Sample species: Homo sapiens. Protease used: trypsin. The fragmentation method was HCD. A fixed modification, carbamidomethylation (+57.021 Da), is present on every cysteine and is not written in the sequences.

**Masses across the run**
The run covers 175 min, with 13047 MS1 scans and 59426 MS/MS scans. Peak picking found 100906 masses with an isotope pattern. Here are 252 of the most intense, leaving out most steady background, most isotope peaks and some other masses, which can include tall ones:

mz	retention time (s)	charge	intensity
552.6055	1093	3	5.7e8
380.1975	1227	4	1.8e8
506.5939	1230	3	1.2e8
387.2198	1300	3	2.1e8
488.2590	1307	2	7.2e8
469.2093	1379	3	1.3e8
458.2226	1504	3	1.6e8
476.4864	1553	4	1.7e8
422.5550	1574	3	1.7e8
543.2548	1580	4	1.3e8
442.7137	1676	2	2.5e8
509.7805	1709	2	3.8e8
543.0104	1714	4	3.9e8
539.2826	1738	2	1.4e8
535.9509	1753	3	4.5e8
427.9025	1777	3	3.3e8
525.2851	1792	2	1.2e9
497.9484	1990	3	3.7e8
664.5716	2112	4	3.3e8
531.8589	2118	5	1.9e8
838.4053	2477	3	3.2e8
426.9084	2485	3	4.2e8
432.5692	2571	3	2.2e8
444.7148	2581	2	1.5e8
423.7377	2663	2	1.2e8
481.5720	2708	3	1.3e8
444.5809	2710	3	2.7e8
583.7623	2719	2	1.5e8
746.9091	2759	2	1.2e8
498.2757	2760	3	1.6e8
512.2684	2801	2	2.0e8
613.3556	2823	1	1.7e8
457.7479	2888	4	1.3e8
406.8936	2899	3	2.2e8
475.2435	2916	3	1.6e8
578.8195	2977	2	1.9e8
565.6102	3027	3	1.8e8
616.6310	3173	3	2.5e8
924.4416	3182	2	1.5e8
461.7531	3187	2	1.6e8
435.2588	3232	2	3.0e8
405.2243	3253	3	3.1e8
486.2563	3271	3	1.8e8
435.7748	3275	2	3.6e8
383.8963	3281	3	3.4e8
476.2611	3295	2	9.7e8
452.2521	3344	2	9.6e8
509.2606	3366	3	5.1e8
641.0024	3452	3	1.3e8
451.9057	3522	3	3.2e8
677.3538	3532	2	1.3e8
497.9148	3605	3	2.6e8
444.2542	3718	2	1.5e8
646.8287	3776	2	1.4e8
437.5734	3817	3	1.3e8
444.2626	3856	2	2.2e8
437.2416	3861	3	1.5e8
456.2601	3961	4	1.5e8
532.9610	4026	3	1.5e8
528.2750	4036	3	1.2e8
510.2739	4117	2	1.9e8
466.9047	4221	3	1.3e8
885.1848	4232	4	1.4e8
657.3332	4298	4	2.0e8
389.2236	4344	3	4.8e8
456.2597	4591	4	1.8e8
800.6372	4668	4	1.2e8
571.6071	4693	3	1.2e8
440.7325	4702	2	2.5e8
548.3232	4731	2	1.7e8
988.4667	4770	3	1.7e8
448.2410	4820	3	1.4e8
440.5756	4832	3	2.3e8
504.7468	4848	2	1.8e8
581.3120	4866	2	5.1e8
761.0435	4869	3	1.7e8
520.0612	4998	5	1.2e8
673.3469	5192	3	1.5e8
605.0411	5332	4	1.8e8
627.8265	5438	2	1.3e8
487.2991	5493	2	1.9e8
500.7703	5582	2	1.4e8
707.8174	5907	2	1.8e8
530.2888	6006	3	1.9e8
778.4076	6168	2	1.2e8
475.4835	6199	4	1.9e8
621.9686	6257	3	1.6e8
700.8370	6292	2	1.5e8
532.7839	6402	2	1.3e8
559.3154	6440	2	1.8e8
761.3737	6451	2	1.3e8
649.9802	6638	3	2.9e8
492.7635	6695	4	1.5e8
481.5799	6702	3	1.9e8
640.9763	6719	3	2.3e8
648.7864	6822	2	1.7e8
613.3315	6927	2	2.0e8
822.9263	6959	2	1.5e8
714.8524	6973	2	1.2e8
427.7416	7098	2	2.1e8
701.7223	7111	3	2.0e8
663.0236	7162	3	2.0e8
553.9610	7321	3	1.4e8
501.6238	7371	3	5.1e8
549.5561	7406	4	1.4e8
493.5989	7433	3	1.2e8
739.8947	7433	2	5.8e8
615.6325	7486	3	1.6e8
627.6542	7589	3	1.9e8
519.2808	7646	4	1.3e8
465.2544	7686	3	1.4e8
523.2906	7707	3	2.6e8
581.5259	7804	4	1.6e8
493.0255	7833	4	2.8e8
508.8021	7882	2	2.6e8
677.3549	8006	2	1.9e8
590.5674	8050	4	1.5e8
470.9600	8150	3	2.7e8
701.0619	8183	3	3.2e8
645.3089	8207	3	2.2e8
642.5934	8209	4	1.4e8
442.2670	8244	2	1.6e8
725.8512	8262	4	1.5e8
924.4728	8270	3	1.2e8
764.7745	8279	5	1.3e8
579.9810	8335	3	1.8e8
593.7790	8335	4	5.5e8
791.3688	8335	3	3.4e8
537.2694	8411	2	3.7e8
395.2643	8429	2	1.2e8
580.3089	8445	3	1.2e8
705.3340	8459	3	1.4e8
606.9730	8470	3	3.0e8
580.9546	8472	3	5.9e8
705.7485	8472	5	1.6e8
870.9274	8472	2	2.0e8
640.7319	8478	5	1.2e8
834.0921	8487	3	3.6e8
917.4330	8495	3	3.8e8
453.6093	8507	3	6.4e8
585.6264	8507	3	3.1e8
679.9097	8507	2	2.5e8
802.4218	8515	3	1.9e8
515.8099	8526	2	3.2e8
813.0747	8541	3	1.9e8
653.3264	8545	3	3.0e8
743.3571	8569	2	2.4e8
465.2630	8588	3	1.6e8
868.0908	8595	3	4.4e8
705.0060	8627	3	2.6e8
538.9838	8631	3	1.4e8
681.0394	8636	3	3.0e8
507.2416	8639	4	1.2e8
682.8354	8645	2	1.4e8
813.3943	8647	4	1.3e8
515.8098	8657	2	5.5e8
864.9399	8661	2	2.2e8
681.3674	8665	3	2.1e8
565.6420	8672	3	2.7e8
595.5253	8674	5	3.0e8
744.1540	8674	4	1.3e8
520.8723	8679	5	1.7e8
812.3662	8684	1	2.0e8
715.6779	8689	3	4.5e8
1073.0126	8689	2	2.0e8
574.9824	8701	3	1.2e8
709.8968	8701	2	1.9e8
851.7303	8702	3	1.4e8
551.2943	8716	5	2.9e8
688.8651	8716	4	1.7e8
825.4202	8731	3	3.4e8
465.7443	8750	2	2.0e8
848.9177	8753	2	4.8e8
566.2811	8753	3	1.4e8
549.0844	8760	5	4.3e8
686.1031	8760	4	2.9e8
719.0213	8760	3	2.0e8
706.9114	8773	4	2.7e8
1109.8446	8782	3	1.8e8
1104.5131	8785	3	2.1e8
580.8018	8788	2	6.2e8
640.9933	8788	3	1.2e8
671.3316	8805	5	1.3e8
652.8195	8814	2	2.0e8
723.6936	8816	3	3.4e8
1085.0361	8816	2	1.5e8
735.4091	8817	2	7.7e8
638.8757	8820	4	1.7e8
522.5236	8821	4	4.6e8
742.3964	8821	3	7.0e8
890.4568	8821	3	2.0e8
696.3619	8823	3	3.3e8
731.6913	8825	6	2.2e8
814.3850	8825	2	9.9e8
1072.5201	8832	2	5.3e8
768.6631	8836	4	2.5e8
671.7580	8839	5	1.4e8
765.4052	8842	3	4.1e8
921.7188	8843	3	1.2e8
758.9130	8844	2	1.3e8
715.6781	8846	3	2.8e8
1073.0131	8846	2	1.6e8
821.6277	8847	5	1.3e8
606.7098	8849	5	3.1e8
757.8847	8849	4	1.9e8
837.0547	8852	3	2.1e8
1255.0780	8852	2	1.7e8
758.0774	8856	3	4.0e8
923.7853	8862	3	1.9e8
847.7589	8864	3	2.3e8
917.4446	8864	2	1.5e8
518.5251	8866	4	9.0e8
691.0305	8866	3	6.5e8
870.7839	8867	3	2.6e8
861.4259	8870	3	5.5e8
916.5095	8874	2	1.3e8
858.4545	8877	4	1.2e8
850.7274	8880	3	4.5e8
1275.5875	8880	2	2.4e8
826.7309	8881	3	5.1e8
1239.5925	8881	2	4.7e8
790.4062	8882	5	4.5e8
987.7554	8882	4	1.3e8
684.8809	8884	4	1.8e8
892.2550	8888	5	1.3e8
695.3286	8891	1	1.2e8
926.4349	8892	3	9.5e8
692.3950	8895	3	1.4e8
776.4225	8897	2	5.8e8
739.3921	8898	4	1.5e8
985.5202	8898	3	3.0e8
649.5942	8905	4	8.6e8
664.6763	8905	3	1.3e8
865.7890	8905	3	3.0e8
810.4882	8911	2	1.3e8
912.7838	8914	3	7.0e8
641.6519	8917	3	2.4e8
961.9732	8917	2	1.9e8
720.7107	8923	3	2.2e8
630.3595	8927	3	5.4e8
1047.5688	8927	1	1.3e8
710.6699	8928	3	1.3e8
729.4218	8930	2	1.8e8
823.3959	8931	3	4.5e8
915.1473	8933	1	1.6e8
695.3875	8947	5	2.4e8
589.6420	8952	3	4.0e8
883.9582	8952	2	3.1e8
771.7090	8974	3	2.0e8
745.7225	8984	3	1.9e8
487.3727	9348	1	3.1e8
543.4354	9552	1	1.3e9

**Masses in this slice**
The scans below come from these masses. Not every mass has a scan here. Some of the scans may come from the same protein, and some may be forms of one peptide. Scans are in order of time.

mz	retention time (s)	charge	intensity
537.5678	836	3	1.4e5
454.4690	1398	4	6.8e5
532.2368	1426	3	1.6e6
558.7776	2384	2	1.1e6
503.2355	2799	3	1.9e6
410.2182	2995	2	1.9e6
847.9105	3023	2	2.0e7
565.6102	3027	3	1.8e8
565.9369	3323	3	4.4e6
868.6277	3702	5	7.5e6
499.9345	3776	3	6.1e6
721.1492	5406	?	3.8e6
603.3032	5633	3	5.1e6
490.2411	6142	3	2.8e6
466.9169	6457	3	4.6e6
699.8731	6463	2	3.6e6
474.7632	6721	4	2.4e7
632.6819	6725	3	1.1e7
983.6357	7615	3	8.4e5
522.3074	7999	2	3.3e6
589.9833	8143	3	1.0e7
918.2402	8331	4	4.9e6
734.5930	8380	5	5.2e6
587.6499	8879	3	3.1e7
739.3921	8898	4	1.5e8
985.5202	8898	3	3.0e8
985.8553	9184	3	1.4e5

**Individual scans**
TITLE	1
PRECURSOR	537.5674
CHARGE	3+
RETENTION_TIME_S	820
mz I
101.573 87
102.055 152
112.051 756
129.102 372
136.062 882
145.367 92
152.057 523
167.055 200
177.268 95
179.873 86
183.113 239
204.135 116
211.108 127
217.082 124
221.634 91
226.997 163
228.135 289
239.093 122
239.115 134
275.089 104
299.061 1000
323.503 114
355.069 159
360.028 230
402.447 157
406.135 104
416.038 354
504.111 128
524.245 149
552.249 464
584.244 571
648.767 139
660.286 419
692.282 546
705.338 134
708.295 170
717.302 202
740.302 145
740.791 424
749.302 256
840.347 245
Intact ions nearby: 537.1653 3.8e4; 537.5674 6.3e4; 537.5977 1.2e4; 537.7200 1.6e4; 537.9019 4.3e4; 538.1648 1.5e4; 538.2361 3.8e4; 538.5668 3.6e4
Fragment annotation: y10++ 584.244, y12++ 692.282, y10-CH4SO++ 552.249, y13-NH3++ 740.791, y12-CH4SO++ 660.286, y1-H2O 129.102, b2 228.135, y13++ 749.302, y13-CH4SO++ 717.302, Imm-E 102.055, y13-H2O++ 740.302, y11++ 648.767, y6 705.338, b2-NH3 211.108, y2 204.135
Top hit: LNSEGM[Oxidation]EEARNCGK
Certainty: highly likely
Source protein: Bisphosphoglycerate mutase (BPGM, P07738)

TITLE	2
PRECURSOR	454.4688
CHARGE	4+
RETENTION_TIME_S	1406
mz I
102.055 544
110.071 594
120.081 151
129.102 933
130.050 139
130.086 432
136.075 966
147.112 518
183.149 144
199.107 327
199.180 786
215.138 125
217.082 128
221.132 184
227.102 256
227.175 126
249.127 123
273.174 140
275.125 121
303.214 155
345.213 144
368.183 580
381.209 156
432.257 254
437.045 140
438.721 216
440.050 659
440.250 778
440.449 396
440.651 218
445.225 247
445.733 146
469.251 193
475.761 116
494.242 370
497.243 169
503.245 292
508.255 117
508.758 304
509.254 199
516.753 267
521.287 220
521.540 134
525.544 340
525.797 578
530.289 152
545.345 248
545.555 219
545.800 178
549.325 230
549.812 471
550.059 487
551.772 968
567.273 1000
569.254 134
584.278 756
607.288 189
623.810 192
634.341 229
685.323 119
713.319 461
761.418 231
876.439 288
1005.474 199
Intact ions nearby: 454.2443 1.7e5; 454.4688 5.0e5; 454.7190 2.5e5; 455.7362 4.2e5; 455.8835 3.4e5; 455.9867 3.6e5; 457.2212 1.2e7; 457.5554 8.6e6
Fragment annotation: y9++ 551.772, y1-H2O 129.102, b6 584.278, y9+++ 368.183, Imm-E 102.055, y1 147.112, b7 713.319, y1-NH3 130.086, y8-H2O++ 494.242, y8++ 503.245, y7 876.439, y3 432.257, y4 545.345, y6 761.418, y7++ 438.721, y8 1005.474, b5 469.251, y10-H2O++ 607.288, int. PRGAD 497.243, y6++ 381.209, y2 303.214, y4++ 273.174, a7 685.323
Top hit: SPRGADEPEDSELERK
Certainty: almost certain
Source protein: Serine/threonine-protein kinase LMTK3 (LMTK3, Q96Q04)

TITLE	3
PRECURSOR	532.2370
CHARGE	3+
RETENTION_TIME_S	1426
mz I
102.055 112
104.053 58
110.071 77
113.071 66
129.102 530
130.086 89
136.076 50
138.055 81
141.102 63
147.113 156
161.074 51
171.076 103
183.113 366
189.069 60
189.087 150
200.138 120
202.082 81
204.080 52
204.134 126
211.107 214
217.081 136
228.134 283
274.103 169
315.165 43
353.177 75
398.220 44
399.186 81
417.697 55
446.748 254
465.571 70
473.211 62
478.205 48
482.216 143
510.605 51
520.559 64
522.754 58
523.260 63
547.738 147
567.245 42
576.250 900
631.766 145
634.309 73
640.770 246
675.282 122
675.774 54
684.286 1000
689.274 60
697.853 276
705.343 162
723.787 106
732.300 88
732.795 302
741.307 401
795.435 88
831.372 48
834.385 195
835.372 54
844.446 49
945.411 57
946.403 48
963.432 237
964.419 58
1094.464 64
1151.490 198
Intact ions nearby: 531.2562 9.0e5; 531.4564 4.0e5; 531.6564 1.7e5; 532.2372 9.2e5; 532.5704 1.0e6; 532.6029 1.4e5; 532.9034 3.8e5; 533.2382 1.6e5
Against scan 1, the neutral mass is about 15.99 Da lighter. Recurring here: that scan's b2, y2 and y6. Shifted by that mass, divided by the ion's charge: scan 1's y10++ to 576.250, y11++ to 640.770, y12++ to 684.286, y13++ to 741.307.
Fragment annotation: y12++ 684.286, y10++ 576.250, y1-H2O 129.102, y13++ 741.307, y13-NH3++ 732.795, b2 228.134, y11++ 640.770, y8 963.432, b2-NH3 211.107, y10 1151.490, y7 834.385, int. SEG 274.103, y6 705.343, y1 147.113, int. SE-CO 189.087, y9++ 547.738, y11-H2O++ 631.766, y8++ 482.216, int. SE 217.081, y2 204.134, y12-H2O++ 675.282, a2 200.138, Imm-E 102.055, y1-NH3 130.086, y13-H2O++ 732.300, int. NS 202.082, y6++ 353.177, y5 634.309, y9 1094.464, y8-H2O++ 473.211, int. GM 189.069, Imm-M 104.053, y8-H2O 945.411, y7++ 417.697, y12-NH3++ 675.774, int. GM-CO 161.074, y8-NH3 946.403, y4 478.205, b3 315.165, y10-H2O++ 567.245
Top hit: LNSEGMEEARNCGK
Certainty: almost certain
Source protein: Bisphosphoglycerate mutase (BPGM, P07738)

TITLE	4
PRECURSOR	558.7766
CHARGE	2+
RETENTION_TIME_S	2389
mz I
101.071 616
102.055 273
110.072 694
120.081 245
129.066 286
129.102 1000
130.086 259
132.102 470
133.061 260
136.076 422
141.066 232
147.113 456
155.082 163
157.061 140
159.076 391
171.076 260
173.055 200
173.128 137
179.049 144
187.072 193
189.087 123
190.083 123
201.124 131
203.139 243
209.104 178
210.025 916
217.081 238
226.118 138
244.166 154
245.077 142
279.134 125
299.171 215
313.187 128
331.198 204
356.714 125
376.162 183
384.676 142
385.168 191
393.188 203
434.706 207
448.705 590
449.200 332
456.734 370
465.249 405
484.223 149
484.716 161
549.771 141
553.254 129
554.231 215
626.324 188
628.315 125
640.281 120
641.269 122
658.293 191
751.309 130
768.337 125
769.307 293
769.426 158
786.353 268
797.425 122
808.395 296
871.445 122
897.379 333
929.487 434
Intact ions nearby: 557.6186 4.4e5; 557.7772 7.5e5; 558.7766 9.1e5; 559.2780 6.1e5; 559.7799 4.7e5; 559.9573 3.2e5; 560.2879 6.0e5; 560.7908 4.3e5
Fragment annotation: Imm-H 110.072, a1 101.071, b8-H2O++ 448.705, y1 132.102, b8-NH3 897.379, b8-NH3++ 449.200, b7 786.353, Imm-F 120.081, y2 203.139, b5-NH3 554.231, y3 331.198, b6 658.293, b7-NH3++ 385.168, b9-NH3++ 484.716, b9-H2O++ 484.223, b7-H2O++ 384.676, p-H2O++ 549.771, b5-H2O 553.254, y3-H2O 313.187, b7-H2O 768.337, b6-NH3 641.269, b6-H2O 640.281
Top hit: QGTFHSQQAL
Certainty: more likely than not
Source protein: Succinate--CoA ligase [ADP/GDP-forming] subunit alpha, mitochondrial (SUCLG1, P53597), if the peptide is right

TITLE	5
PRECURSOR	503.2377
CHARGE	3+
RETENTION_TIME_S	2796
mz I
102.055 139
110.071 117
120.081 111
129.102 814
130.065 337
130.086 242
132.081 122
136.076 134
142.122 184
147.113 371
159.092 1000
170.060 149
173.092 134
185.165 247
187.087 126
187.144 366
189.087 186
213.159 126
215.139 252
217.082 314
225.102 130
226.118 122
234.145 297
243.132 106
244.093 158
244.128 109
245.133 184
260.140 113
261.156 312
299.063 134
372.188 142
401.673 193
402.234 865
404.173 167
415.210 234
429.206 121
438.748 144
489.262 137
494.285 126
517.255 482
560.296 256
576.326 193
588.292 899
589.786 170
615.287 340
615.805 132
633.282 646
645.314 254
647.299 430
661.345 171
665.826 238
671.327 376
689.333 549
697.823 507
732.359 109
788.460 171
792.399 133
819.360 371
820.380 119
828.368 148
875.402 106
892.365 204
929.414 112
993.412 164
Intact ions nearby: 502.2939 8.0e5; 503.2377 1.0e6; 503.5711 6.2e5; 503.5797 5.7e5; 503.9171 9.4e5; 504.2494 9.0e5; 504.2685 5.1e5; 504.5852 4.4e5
Fragment annotation: Imm-W 159.092, b5 588.292, y1-H2O 129.102, y5 633.282, b6 689.333, b4 517.255, b6-H2O 671.327, y1 147.113, y6 819.360, y2 261.156, a5 560.296, y1-NH3 130.086, y11-NH3++ 665.826, y6-NH3++ 401.673, a6 661.345, b3 404.173, y3-H2O 372.188, Imm-E 102.055, a4 489.262, y3-NH3++ 187.087, b7-H2O++ 429.206, y2-NH3 244.128
Top hit: CRSLATWENENK
Certainty: almost certain
Source protein: Cellular retinoic acid-binding protein 1 (CRABP1, P29762)

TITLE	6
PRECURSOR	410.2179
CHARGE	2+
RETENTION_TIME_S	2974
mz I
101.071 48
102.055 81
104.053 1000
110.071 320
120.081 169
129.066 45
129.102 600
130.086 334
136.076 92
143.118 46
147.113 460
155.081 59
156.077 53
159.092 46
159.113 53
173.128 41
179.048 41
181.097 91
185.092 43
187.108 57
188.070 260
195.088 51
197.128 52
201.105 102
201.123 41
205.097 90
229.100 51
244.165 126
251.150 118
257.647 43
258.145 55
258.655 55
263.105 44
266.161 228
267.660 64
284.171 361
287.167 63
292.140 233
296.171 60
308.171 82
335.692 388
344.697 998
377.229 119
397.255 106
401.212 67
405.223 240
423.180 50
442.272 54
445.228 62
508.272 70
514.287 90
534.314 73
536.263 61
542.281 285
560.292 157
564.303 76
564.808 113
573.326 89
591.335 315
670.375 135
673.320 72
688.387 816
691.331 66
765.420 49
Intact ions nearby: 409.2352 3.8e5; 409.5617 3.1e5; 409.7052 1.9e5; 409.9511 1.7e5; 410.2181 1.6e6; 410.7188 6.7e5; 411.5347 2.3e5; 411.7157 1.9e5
Fragment annotation: Imm-M 104.053, y6++ 344.697, y6 688.387, y1-H2O 129.102, y1 147.113, y2 284.171, y1-NH3 130.086, Imm-H 110.071, y5 591.335, int. PGHIH 542.281, int. PGHI 405.223, int. PGH 292.140, y2-H2O 266.161, int. HI 251.150, y3 397.255, a2 201.105, int. GHI 308.171, y4 534.314, b6 673.320, a5 508.272, p-H2O++ 401.212, y4++ 267.660, int. GHIH 445.228, b5 536.263, y5++ 296.171, int. PG 155.081, b2 229.100, int. GH 195.088, b4 423.180
Top hit: MPGHIHK
Certainty: almost certain
Source protein: Succinate--CoA ligase [ADP/GDP-forming] subunit alpha, mitochondrial (SUCLG1, P53597)

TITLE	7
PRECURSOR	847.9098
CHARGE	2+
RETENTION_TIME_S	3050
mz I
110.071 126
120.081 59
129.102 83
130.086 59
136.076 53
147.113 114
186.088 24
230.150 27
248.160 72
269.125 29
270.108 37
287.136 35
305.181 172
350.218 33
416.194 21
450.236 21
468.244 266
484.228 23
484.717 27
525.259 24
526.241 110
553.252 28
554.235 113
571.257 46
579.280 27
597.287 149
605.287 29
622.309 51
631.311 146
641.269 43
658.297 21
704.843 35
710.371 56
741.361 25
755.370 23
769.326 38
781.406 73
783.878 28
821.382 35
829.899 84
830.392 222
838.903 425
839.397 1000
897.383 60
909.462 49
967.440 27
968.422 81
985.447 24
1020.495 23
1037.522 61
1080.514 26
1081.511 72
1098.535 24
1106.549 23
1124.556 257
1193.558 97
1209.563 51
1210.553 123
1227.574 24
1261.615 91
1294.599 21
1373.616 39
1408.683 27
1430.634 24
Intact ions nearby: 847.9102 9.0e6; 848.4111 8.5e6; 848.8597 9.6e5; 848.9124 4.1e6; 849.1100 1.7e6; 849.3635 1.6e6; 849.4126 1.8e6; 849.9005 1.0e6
Fragment annotation: p-NH3++ 839.397, p-H2O++ 838.903, y4 468.244, y10 1124.556, y3 305.181, y5 597.287, y11++ 631.311, Imm-H 110.071, b11-NH3 1210.553, y1 147.113, b5-NH3 554.235, y11 1261.615, y1-H2O 129.102, b9-NH3 968.422, y7 781.406, b10-NH3 1081.511, y2 248.160, y9 1037.522, b8-NH3 897.383, Imm-F 120.081, y1-NH3 130.086, y6 710.371, Imm-Y 136.076, b11-H2O 1209.563, y11-H2O++ 622.309, y8 909.462, b5 571.257, b6-NH3 641.269, b12-NH3 1373.616, b7-NH3 769.326, b3-NH3 270.108, b3 287.136, y12++ 704.843, b3-H2O 269.125, b11-H2O++ 605.287, b5-H2O 553.252, y14++ 783.878, y5-H2O 579.280, b9-NH3++ 484.717, y2-H2O 230.150, y12 1408.683, b9-H2O 967.440, b10-H2O 1080.514, b10 1098.535, b2 186.088, b13-NH3 1430.634, b9 985.447, b11 1227.574, y9-NH3 1020.495, y10-H2O 1106.549, y13++ 755.370, y4-H2O 450.236, b4-H2O 416.194, b6 658.297
Top hit: QGTFHSQQALEYGTK
Certainty: almost certain
Source protein: Succinate--CoA ligase [ADP/GDP-forming] subunit alpha, mitochondrial (SUCLG1, P53597)

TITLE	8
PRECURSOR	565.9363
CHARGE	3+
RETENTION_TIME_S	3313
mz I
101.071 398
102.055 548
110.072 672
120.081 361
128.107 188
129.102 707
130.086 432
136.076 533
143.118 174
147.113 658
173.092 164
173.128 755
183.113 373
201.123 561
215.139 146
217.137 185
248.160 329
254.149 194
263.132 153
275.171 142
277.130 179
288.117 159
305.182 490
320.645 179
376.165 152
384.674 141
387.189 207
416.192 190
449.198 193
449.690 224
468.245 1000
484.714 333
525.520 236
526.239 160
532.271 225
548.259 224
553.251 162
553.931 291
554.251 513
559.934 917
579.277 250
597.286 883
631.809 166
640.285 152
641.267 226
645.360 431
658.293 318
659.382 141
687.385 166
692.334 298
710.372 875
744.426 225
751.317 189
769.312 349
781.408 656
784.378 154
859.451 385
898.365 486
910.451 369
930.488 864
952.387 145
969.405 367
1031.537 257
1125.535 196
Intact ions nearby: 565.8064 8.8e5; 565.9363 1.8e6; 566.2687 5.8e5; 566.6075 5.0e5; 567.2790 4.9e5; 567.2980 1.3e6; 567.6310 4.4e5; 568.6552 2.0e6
Against scan 7, this peptide measures about 0.98 Da heavier. The peaks in common include scan 7's b6, y1, y2, y3, y4, y5, y6 and y7. Shifted by that mass, divided by the ion's charge: that scan's y8 to 910.451, y10 to 1125.535, y11++ to 631.809, y14++ to 784.378.
Fragment annotation: y4 468.245, p-H2O+++ 559.934, y5 597.286, y6 710.372, y1-H2O 129.102, Imm-H 110.072, y1 147.113, y7 781.408, Imm-E 102.055, Imm-Y 136.076, y3 305.182, b8-NH3 898.365, y1-NH3 130.086, a1 101.071, y8 910.451, b9-NH3 969.405, Imm-F 120.081, b9-H2O++ 484.714, y2 248.160, b6 658.293, y5-H2O 579.277, b6-NH3 641.267, b8-NH3++ 449.690, y10 1125.535, b8-H2O++ 449.198, b4-H2O 416.192, b6-H2O++ 320.645, b5-H2O++ 277.130, y11++ 631.809, b5-H2O 553.251, y14++ 784.378, b6-H2O 640.285, b7-H2O++ 384.674
Top hit: QGTFHSQQ[Deamidated]ALEYGTK
Certainty: highly likely
Also possible: QGTFHSQ[Deamidated]QALEYGTK - less likely
Source protein: Succinate--CoA ligase [ADP/GDP-forming] subunit alpha, mitochondrial (SUCLG1, P53597)

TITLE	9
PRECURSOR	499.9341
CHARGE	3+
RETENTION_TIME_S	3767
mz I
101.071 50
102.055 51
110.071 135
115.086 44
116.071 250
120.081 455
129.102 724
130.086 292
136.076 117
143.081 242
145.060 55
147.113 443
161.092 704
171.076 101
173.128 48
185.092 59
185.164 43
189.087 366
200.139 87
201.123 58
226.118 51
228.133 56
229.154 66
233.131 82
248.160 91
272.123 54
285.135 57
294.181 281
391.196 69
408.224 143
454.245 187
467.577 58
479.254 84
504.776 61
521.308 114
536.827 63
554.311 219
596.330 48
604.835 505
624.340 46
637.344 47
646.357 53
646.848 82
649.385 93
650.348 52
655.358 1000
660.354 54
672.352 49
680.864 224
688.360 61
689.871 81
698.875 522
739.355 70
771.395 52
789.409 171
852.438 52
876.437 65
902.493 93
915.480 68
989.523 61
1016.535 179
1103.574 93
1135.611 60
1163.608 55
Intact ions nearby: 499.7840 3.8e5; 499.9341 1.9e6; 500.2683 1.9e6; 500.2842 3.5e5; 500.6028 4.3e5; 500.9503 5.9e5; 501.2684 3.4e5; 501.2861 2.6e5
Fragment annotation: y11++ 655.358, y1-H2O 129.102, a2 161.092, y12++ 698.875, y10++ 604.835, Imm-F 120.081, y1 147.113, b2 189.087, y1-NH3 130.086, y2 294.181, y9++ 554.311, y3 408.224, y4 521.308, b2-H2O 171.076, int. IN-CO 200.139, y11-NH3++ 646.848, y12-H2O++ 689.871, y3-NH3 391.196, y8++ 504.776, int. TV 201.123, int. IN 228.133, b3-H2O 272.123, b6 646.357, y7 852.438, y5 650.348, Imm-E 102.055, int. TV-CO 173.128
Top hit: TSTTVRTTEINFK
Certainty: almost certain
Source protein: Cellular retinoic acid-binding protein 1 (CRABP1, P29762) (or a close relative)

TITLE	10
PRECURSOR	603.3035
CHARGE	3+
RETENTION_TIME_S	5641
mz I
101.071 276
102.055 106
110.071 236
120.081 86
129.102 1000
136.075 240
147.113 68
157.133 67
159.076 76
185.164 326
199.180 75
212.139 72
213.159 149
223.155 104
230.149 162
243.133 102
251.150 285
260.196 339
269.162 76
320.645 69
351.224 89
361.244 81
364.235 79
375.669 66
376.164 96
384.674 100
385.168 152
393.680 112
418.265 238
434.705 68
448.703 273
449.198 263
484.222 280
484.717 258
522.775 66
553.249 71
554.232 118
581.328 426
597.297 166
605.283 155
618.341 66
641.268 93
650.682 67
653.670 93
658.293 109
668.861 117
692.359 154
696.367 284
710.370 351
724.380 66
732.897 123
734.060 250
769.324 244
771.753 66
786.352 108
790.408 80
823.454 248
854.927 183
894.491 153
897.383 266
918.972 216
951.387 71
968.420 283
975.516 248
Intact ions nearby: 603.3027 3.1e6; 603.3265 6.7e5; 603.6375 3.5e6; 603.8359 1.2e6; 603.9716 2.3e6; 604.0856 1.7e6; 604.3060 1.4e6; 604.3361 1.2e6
Compared with scan 7, this peptide measures about 113.08 Da heavier. Recurring here: that scan's b6. Shifted by that mass: scan 7's y1 to 260.196 (y2 here), y2 to 361.244 (y3 here), y3 to 418.265 (y4 here), y4 to 581.328 (y5 here), y5 to 710.370 (y6 here).
Fragment annotation: y5 581.328, y6 710.370, y2 260.196, b9-NH3 968.420, b9-H2O++ 484.222, a1 101.071, b8-H2O++ 448.703, b8-NH3 897.383, b8-NH3++ 449.198, b9-NH3++ 484.717, y7 823.454, b7-NH3 769.324, Imm-Y 136.075, y4 418.265, Imm-H 110.071, p-H2O+++ 597.297, int. TK 230.149, b11-H2O++ 605.283, y6-H2O 692.359, y8 894.491, b7-NH3++ 385.168, b5-NH3 554.232, b7++ 393.680, b6 658.293, b7 786.352, Imm-E 102.055, int. LE 243.133, b7-H2O++ 384.674, b6-NH3 641.268, Imm-F 120.081, y3 361.244, int. GT 159.076, int. TK-H2O 212.139, b5-H2O 553.249, b6-H2O++ 320.645
Top hit: QGTFHSQQALEYGTKL
Certainty: almost certain
Source protein: Succinate--CoA ligase [ADP/GDP-forming] subunit alpha, mitochondrial (SUCLG1, P53597)

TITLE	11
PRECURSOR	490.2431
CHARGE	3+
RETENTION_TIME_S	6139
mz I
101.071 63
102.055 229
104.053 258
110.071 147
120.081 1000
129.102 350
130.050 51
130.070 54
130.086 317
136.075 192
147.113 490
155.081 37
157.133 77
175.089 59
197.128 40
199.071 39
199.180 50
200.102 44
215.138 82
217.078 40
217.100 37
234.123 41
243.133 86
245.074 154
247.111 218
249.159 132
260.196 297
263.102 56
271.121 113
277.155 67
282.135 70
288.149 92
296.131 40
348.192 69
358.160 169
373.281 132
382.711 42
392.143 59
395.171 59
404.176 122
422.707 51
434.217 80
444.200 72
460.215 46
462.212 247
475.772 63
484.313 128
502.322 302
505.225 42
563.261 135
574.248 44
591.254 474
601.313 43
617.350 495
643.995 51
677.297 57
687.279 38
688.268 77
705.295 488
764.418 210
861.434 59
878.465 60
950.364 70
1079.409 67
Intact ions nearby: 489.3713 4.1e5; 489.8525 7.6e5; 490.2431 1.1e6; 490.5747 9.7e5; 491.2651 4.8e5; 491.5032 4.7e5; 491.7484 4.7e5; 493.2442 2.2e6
Fragment annotation: Imm-F 120.081, y5 617.350, y1 147.113, b6 705.295, b5 591.254, y1-H2O 129.102, y1-NH3 130.086, y4 502.322, y2 260.196, Imm-M 104.053, b4 462.212, Imm-E 102.055, y6 764.418, int. DEL 358.160, int. DE 245.074, a5 563.261, y3 373.281, y4-H2O 484.313, b2-NH3 271.121, b2 288.149, int. EL 243.133, int. EL-CO 215.138, a4 434.217, b6-NH3 688.268, b4-H2O 444.200, b8-NH3 950.364, b9-NH3 1079.409, y7 878.465, y7-NH3 861.434, int. FDE 392.143, int. FD 263.102, int. RSSE 460.215, int. FDEL 505.225, y6++ 382.711, b5++ 296.131
Top hit: MRSSENFDELLK
Certainty: almost certain
Source protein: Cellular retinoic acid-binding protein 1 (CRABP1, P29762)

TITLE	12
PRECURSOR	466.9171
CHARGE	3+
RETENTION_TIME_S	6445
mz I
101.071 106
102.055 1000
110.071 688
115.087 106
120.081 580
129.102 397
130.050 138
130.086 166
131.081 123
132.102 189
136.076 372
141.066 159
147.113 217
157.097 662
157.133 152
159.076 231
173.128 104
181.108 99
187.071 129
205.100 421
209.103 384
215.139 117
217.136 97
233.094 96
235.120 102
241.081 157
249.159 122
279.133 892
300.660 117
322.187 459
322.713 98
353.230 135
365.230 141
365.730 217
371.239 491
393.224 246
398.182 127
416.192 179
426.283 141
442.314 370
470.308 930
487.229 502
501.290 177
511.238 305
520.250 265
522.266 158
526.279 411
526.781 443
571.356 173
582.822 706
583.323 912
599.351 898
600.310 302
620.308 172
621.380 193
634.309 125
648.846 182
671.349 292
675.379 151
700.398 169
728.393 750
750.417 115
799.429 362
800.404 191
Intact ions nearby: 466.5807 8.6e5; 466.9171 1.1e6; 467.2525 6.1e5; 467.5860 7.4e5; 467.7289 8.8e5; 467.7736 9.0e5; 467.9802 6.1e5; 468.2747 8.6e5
Fragment annotation: Imm-E 102.055, b4 470.308, b5 599.351, y2 279.133, b6 728.393, Imm-H 110.071, y4 487.229, b3 371.239, int. LAH 322.187, Imm-Y 136.076, a4 442.314, b7 799.429, y5 600.310, y6 671.349, int. ALAH 393.224, y3 416.192, a5 571.356, a6 700.398, b3-H2O 353.230, y3-H2O 398.182, y5++ 300.660
Top hit: RITVEEALAHPY
Certainty: almost certain
Source protein: Mitogen-activated protein kinase 3 (MAPK3, P27361)

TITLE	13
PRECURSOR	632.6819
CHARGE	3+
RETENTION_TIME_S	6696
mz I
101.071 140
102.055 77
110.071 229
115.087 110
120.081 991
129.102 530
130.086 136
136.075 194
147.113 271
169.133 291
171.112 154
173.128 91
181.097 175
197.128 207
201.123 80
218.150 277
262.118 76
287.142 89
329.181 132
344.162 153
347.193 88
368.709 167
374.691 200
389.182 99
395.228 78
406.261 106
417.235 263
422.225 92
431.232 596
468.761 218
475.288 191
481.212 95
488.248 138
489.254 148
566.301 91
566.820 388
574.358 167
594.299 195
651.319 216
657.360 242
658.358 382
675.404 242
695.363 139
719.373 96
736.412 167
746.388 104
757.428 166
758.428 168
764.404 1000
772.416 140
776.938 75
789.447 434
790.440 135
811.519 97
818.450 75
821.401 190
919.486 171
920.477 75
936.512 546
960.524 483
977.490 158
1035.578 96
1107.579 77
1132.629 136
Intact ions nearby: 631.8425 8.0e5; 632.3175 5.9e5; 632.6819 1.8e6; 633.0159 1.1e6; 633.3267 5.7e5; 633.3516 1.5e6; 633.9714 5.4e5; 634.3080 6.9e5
Fragment annotation: b8 764.404, Imm-F 120.081, b9++ 431.232, y8 936.512, y1-H2O 129.102, b10 960.524, y7 789.447, y10++ 566.820, int. PVFNTV 658.358, int. PV-CO 169.133, y2 218.150, y1 147.113, y6 675.404, Imm-H 110.071, y8++ 468.761, b7 651.319, int. PV 197.128, b6 594.299, y4 475.288, y8-NH3 919.486, y5 574.358, a8 736.412, int. LG 171.112, Imm-Q 101.071, y7-NH3 772.416, y10 1132.629, y1-NH3 130.086, y3-H2O 329.181, b8-H2O 746.388, y9 1035.578, b5 481.212, b9-H2O++ 422.225, a6 566.301, y3 347.193, y2-NH3 201.123, y7++ 395.228, Imm-E 102.055, int. FN 262.118, y14++ 776.938
Top hit: GGQTHLGLPVFNTVKEAK
Certainty: almost certain
Source protein: Succinate--CoA ligase [ADP/GDP-forming] subunit alpha, mitochondrial (SUCLG1, P53597)

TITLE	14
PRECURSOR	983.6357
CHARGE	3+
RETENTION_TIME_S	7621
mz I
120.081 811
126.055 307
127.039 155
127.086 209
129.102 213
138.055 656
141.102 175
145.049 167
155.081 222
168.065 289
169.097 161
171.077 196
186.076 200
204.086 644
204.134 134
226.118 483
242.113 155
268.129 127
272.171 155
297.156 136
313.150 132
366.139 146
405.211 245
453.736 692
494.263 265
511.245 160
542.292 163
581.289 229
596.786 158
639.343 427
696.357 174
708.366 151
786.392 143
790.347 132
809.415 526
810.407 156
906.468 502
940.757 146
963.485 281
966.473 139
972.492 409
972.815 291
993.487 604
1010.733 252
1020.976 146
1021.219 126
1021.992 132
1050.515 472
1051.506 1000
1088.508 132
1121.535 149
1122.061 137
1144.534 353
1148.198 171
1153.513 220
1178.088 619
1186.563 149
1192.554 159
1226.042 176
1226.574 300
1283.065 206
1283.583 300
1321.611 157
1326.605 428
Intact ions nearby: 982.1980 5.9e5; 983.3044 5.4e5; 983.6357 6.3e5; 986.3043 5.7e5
Fragment annotation: none made
Top hit: no reliable match

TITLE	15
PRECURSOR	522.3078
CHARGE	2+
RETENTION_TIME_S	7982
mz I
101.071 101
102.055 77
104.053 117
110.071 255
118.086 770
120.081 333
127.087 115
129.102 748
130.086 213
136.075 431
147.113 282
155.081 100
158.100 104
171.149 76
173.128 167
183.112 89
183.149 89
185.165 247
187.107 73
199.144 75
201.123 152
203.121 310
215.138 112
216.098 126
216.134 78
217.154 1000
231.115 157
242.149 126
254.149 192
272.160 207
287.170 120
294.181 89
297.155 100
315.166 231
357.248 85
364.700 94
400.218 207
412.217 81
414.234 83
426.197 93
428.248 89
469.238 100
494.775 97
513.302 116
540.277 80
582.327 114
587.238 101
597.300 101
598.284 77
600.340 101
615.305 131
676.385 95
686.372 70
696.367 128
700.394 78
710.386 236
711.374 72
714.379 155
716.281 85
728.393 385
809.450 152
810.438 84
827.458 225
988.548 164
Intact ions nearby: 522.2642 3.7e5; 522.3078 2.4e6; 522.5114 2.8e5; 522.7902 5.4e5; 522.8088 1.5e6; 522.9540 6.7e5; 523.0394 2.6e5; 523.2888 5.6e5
Fragment annotation: y2 217.154, y1 118.086, b8 728.393, b8-H2O 710.386, int. SAGV 315.166, b9 827.458, b3 272.160, int. SALQ 400.218, b3-H2O 254.149, a2 173.128, b9-H2O 809.450, b2 201.123, int. SAG 216.098, b5 513.302, b6-H2O 582.327, Imm-Q 101.071, b6 600.340, b2-H2O 183.112, b9-NH3 810.438, a8 700.394, y2-H2O 199.144
Top hit: ISALQSAGVVV
Certainty: almost certain
Source protein: Succinate--CoA ligase [ADP/GDP-forming] subunit alpha, mitochondrial (SUCLG1, P53597)

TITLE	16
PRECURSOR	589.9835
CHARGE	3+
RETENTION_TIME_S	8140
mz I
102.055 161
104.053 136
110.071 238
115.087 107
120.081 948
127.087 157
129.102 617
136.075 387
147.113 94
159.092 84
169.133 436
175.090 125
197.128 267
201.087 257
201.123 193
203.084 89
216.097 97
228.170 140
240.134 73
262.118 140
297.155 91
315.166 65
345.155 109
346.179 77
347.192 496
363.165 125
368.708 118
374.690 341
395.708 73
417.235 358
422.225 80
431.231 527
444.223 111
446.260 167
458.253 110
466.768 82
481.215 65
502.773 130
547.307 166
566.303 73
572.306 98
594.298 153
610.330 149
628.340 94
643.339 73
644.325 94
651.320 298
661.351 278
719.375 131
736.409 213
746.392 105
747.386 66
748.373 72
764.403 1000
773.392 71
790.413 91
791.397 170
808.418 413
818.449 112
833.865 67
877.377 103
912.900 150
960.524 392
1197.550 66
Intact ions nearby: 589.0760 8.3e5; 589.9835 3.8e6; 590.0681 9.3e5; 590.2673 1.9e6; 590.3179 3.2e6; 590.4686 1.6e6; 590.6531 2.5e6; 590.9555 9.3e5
Relative to scan 13, this peptide measures about 128.10 Da lighter. Shared peaks include that scan's b5, b6, b7, b8, b9++ and b10. Moved by the same mass: that scan's y4 to 347.192 (y3 here), y5 to 446.260 (y4 here), y6 to 547.307 (y5 here), y7 to 661.351 (y6 here), y8 to 808.418 (y7 here).
Fragment annotation: b8 764.403, Imm-F 120.081, b9++ 431.231, y3 347.192, int. PV-CO 169.133, y7 808.418, b10 960.524, b7 651.320, y6 661.351, int. PV 197.128, y2-H2O 201.087, Imm-H 110.071, a8 736.409, int. TV 201.123, y7-NH3 791.397, y4 446.260, y5 547.307, Imm-E 102.055, b6 594.298, int. FN 262.118, int. VK 228.170, y9++ 502.773, int. FNT 363.165, y15-H2O++ 818.449, int. FNT-H2O 345.155, b8-H2O 746.392, int. NT 216.097, y6-NH3 644.325, int. NTV-H2O 297.155, y7-H2O 790.413, b9-H2O++ 422.225, y7-H2O++ 395.708, a6 566.303, y6-H2O 643.339, int. NTV 315.166, b5 481.215
Top hit: GGQTHLGLPVFNTVKEA
Certainty: almost certain
Source protein: Succinate--CoA ligase [ADP/GDP-forming] subunit alpha, mitochondrial (SUCLG1, P53597)

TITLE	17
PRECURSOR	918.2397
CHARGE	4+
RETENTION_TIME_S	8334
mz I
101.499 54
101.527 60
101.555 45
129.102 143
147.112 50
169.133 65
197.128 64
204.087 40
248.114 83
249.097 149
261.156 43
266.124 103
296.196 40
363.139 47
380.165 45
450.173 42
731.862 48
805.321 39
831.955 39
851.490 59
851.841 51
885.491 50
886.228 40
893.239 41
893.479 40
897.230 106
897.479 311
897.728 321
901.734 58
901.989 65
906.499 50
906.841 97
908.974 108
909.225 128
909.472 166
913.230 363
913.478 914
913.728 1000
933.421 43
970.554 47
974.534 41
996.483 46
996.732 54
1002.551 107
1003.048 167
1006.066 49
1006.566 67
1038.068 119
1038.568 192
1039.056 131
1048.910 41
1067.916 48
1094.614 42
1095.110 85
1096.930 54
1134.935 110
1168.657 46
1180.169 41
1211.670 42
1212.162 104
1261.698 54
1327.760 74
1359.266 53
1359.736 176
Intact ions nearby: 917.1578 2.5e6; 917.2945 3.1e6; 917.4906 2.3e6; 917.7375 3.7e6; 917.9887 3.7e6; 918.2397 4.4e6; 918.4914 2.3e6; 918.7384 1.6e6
Fragment annotation: p-NH3++++ 2nd isotope 913.728, p-NH3++++ isotope 913.478, p-NH3++++ 913.230, y22++ isotope 1038.568, y21++ isotope 1003.048, b18-NH3++ isotope 909.472, b2-NH3 249.097, y1-H2O 129.102, y22++ 1038.068, b18-NH3++ 908.974, y21++ 1002.551, y25++ isotope 1212.162, b2 266.124, y28+++ isotope 906.841, y23++ isotope 1095.110, b2-H2O 248.114, y28++ 1359.266, y28+++ 906.499, y1 147.112, b14-NH3++ 731.862, b3-NH3 363.139, b3 380.165, b9-NH3 933.421, y3 261.156, b4-NH3 450.173, y25++ 1211.670, y23++ 1094.614, int. PVV 296.196, b8-NH3 805.321
Top hit: QHNSGPNSKPVVSFIAGLTAPP[Oxidation]GRRMGHAGAIIAGGK at M+3
Certainty: more likely than not
Also possible: QHNSGPNSKPVVSFIAGLTAPPGRRM[Oxidation]GHAGAIIAGGK at M+3 - less likely
Source protein: Succinate--CoA ligase [ADP/GDP-forming] subunit alpha, mitochondrial (SUCLG1, P53597)

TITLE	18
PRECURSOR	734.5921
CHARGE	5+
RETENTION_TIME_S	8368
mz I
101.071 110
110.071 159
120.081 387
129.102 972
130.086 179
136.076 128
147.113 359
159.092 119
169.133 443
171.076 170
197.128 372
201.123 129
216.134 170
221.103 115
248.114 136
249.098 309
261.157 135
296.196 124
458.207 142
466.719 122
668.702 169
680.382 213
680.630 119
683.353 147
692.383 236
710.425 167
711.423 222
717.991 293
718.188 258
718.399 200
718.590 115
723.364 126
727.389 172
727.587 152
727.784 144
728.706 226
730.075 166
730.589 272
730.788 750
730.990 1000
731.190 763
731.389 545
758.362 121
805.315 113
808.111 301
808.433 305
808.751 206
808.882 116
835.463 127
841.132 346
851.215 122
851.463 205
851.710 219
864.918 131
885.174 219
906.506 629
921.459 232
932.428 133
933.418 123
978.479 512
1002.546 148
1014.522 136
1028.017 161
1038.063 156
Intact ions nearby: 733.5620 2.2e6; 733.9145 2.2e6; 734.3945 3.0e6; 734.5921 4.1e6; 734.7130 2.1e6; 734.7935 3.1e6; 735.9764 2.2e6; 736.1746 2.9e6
Fragment annotation: p-NH3^5 isotope 730.990, y1-H2O 129.102, p-NH3^5 2nd isotope 731.190, p-NH3^5 730.788, y28+++ 906.506, p-NH3^5 3rd isotope 731.389, Imm-F 120.081, y1 147.113, y26+++ 841.132, b2-NH3 249.098, y25+++ 808.111, p-H2O^5 730.589, y22+++ 692.383, y1-NH3 130.086, y21+++ 668.702, y23+++ 730.075, Imm-H 110.071, y22++ 1038.063, y21++ 1002.546, b2-H2O 248.114, y3 261.157, b9-H2O 932.428, int. PVV 296.196, b9-NH3 933.418, b9-H2O++ 466.719, b8-NH3 805.315, a1 101.071
Top hit: QHNSGPNSKPVVSFIAGLTAPP[Oxidation]GRRMGHAGAIIAGGK at M+2
Certainty: about even
Also possible: QHNSGPNSKPVVSFIAGLTAPPGRRM[Oxidation]GHAGAIIAGGK at M+2 - less likely
Source protein: Succinate--CoA ligase [ADP/GDP-forming] subunit alpha, mitochondrial (SUCLG1, P53597), if the peptide is right

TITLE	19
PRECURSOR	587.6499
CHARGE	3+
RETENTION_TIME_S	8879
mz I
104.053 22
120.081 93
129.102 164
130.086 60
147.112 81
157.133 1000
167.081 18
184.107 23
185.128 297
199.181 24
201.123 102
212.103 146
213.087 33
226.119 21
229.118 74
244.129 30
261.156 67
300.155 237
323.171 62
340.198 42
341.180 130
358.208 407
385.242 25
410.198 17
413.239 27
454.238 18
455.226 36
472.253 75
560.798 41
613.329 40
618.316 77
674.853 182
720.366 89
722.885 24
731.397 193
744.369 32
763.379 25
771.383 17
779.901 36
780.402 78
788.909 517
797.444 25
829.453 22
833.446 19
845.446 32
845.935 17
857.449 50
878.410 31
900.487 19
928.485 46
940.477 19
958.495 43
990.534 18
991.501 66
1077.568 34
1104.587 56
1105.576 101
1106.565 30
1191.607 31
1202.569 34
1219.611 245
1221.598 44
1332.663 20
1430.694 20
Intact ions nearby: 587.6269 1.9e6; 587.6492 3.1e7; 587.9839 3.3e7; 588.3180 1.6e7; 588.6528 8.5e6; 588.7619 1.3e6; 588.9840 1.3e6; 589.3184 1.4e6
Fragment annotation: a2 157.133, y13++ 788.909, y3 358.208, b2 185.128, b3 300.155, y12++ 731.397, y11++ 674.853, y1-H2O 129.102, int. NP 212.103, y3-NH3 341.180, int. LD-CO 201.123, Imm-F 120.081, y6 720.366, y1 147.112, y13-NH3++ 780.402, y10++ 618.316, y4 472.253, int. LD 229.118, y2 261.156, y1-NH3 130.086, b8 928.485, y3-H2O 340.198, y9++ 560.798, y4-NH3 455.226, y13-H2O++ 779.901, y14++ 845.446, y2-NH3 244.129, b4 413.239, a4 385.242, b7 797.444, y12-NH3++ 722.885, int. NP-CO 184.107, Imm-M 104.053, y7 833.446, y4-H2O 454.238
Top hit: ALDLLDRMLTFNPNK
Certainty: almost certain
Source protein: Mitogen-activated protein kinase 3 (MAPK3, P27361)

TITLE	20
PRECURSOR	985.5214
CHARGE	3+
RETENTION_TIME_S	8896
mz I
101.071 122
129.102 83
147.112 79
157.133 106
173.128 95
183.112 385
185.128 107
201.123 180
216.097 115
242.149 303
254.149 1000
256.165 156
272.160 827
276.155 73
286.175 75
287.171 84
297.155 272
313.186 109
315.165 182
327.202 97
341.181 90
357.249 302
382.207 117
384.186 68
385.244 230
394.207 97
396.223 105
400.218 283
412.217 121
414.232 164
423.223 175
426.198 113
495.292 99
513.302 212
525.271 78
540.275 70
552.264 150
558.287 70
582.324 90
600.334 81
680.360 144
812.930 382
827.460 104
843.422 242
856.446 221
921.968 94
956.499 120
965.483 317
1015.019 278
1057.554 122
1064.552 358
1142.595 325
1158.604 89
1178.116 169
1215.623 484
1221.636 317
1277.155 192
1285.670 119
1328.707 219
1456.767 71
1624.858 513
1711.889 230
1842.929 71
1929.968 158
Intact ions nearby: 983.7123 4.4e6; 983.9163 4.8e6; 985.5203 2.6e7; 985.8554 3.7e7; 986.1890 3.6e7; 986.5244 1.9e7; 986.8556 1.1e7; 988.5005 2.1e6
Relative to scan 15, the neutral mass is about 1910.94 Da heavier. Shared peaks include that scan's b2, b3, b5, b6 and b9.
Fragment annotation: b3-H2O 254.149, b3 272.160, y14 1624.858, y10 1215.623, b2-H2O 183.112, y14++ 812.930, y19++ 1064.552, y21++ 1142.595, y17++ 965.483, y23++ 1221.636, int. LQ 242.149, a4 357.249, int. SALQ 400.218, y18++ 1015.019, int. PAQ 297.155, y6 843.422, y15 1711.889, b4 385.244, y15++ 856.446, y11 1328.707, b5 513.302, y24-NH3++ 1277.155, int. SAGV 315.165, b2 201.123, y3 423.223, y22++ 1178.116, y17 1929.968, int. GVV 256.165, y4 552.264, y5 680.360, y8 1057.554, Imm-Q 101.071, y7 956.499, y24++ 1285.670, int. QS 216.097, int. ALQ 313.186, int. AL 185.128, int. AL-CO 157.133, b9 827.460, b5-H2O 495.292, int. AGVV 327.202, a2 173.128, y16++ 921.968, b6-H2O 582.324, y9 1158.604, y1-H2O 129.102, b6 600.334, y1 147.112, int. VVS 286.175, y2 276.155, y12 1456.767, y16 1842.929, int. SPAQ 384.186
Top hit: ISALQSAGVVVSMSPAQLGTTIYKEFEK
Certainty: almost certain
Source protein: Succinate--CoA ligase [ADP/GDP-forming] subunit alpha, mitochondrial (SUCLG1, P53597)

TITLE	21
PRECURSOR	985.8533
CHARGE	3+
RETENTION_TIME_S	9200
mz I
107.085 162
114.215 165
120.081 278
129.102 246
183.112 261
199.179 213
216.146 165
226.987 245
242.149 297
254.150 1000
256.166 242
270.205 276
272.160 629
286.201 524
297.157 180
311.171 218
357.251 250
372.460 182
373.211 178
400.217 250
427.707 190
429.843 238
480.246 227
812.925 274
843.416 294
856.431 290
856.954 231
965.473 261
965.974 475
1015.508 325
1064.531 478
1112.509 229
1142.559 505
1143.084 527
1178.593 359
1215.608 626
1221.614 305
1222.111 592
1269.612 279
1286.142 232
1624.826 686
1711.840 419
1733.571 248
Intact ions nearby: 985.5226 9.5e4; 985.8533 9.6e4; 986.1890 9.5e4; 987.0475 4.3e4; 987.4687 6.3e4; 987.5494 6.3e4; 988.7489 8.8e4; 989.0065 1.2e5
Fragment annotation: none made
Top hit: unknown

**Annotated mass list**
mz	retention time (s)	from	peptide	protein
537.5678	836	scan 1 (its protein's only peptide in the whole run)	LNSEGM[Oxidation]EEARNCGK	BPGM (rests on one peptide)
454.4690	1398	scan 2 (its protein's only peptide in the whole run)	SPRGADEPEDSELERK	LMTK3 (rests on one peptide)
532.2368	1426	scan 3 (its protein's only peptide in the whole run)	LNSEGMEEARNCGK	BPGM (rests on one peptide)
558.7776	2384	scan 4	QGTFHSQQAL (uncertain)	SUCLG1, if the peptide is right
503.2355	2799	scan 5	CRSLATWENENK	CRABP1
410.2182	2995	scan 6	MPGHIHK	SUCLG1
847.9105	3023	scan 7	QGTFHSQQALEYGTK	SUCLG1
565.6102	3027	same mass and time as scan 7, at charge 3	QGTFHSQQALEYGTK	SUCLG1
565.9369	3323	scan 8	QGTFHSQQ[Deamidated]ALEYGTK (site uncertain)	SUCLG1
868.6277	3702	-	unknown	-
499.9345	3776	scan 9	TSTTVRTTEINFK	CRABP1 (or a close relative)
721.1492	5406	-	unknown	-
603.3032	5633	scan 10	QGTFHSQQALEYGTKL	SUCLG1
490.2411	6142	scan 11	MRSSENFDELLK	CRABP1
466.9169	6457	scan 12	RITVEEALAHPY	MAPK3
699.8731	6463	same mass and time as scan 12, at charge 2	RITVEEALAHPY	MAPK3
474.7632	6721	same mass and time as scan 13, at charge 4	GGQTHLGLPVFNTVKEAK	SUCLG1
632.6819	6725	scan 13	GGQTHLGLPVFNTVKEAK	SUCLG1
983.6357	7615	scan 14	unknown	-
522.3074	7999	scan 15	ISALQSAGVVV	SUCLG1
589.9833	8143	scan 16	GGQTHLGLPVFNTVKEA	SUCLG1
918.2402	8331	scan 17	QHNSGPNSKPVVSFIAGLTAPP[Oxidation]GRRMGHAGAIIAGGK at M+3 (site uncertain)	SUCLG1
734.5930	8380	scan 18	QHNSGPNSKPVVSFIAGLTAPP[Oxidation]GRRMGHAGAIIAGGK at M+2 (only a guess)	SUCLG1, if the peptide is right
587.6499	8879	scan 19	ALDLLDRMLTFNPNK	MAPK3
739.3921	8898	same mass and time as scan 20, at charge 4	ISALQSAGVVVSMSPAQLGTTIYKEFEK	SUCLG1
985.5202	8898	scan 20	ISALQSAGVVVSMSPAQLGTTIYKEFEK	SUCLG1
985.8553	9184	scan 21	unknown	-

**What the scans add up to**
- Scans 5, 9 and 11: 3 peptides of Cellular retinoic acid-binding protein 1 (CRABP1, P29762). These scans cover residues 10-21, 55-67 and 82-93 of its 137 residues. 1 of the peptides could also come from a close relative.
- Scans 6, 7, 8, 10, 13, 15, 16, 17 and 20: 8 peptides of Succinate--CoA ligase [ADP/GDP-forming] subunit alpha, mitochondrial (SUCLG1, P53597). These scans cover residues 67-82, 91-108, 186-192, 272-308 and 315-342 of its 346 residues. Scans 4 and 18 may belong here too.
- Scans 12 and 19: 2 peptides of Mitogen-activated protein kinase 3 (MAPK3, P27361). These scans cover residues 303-329 of its 379 residues.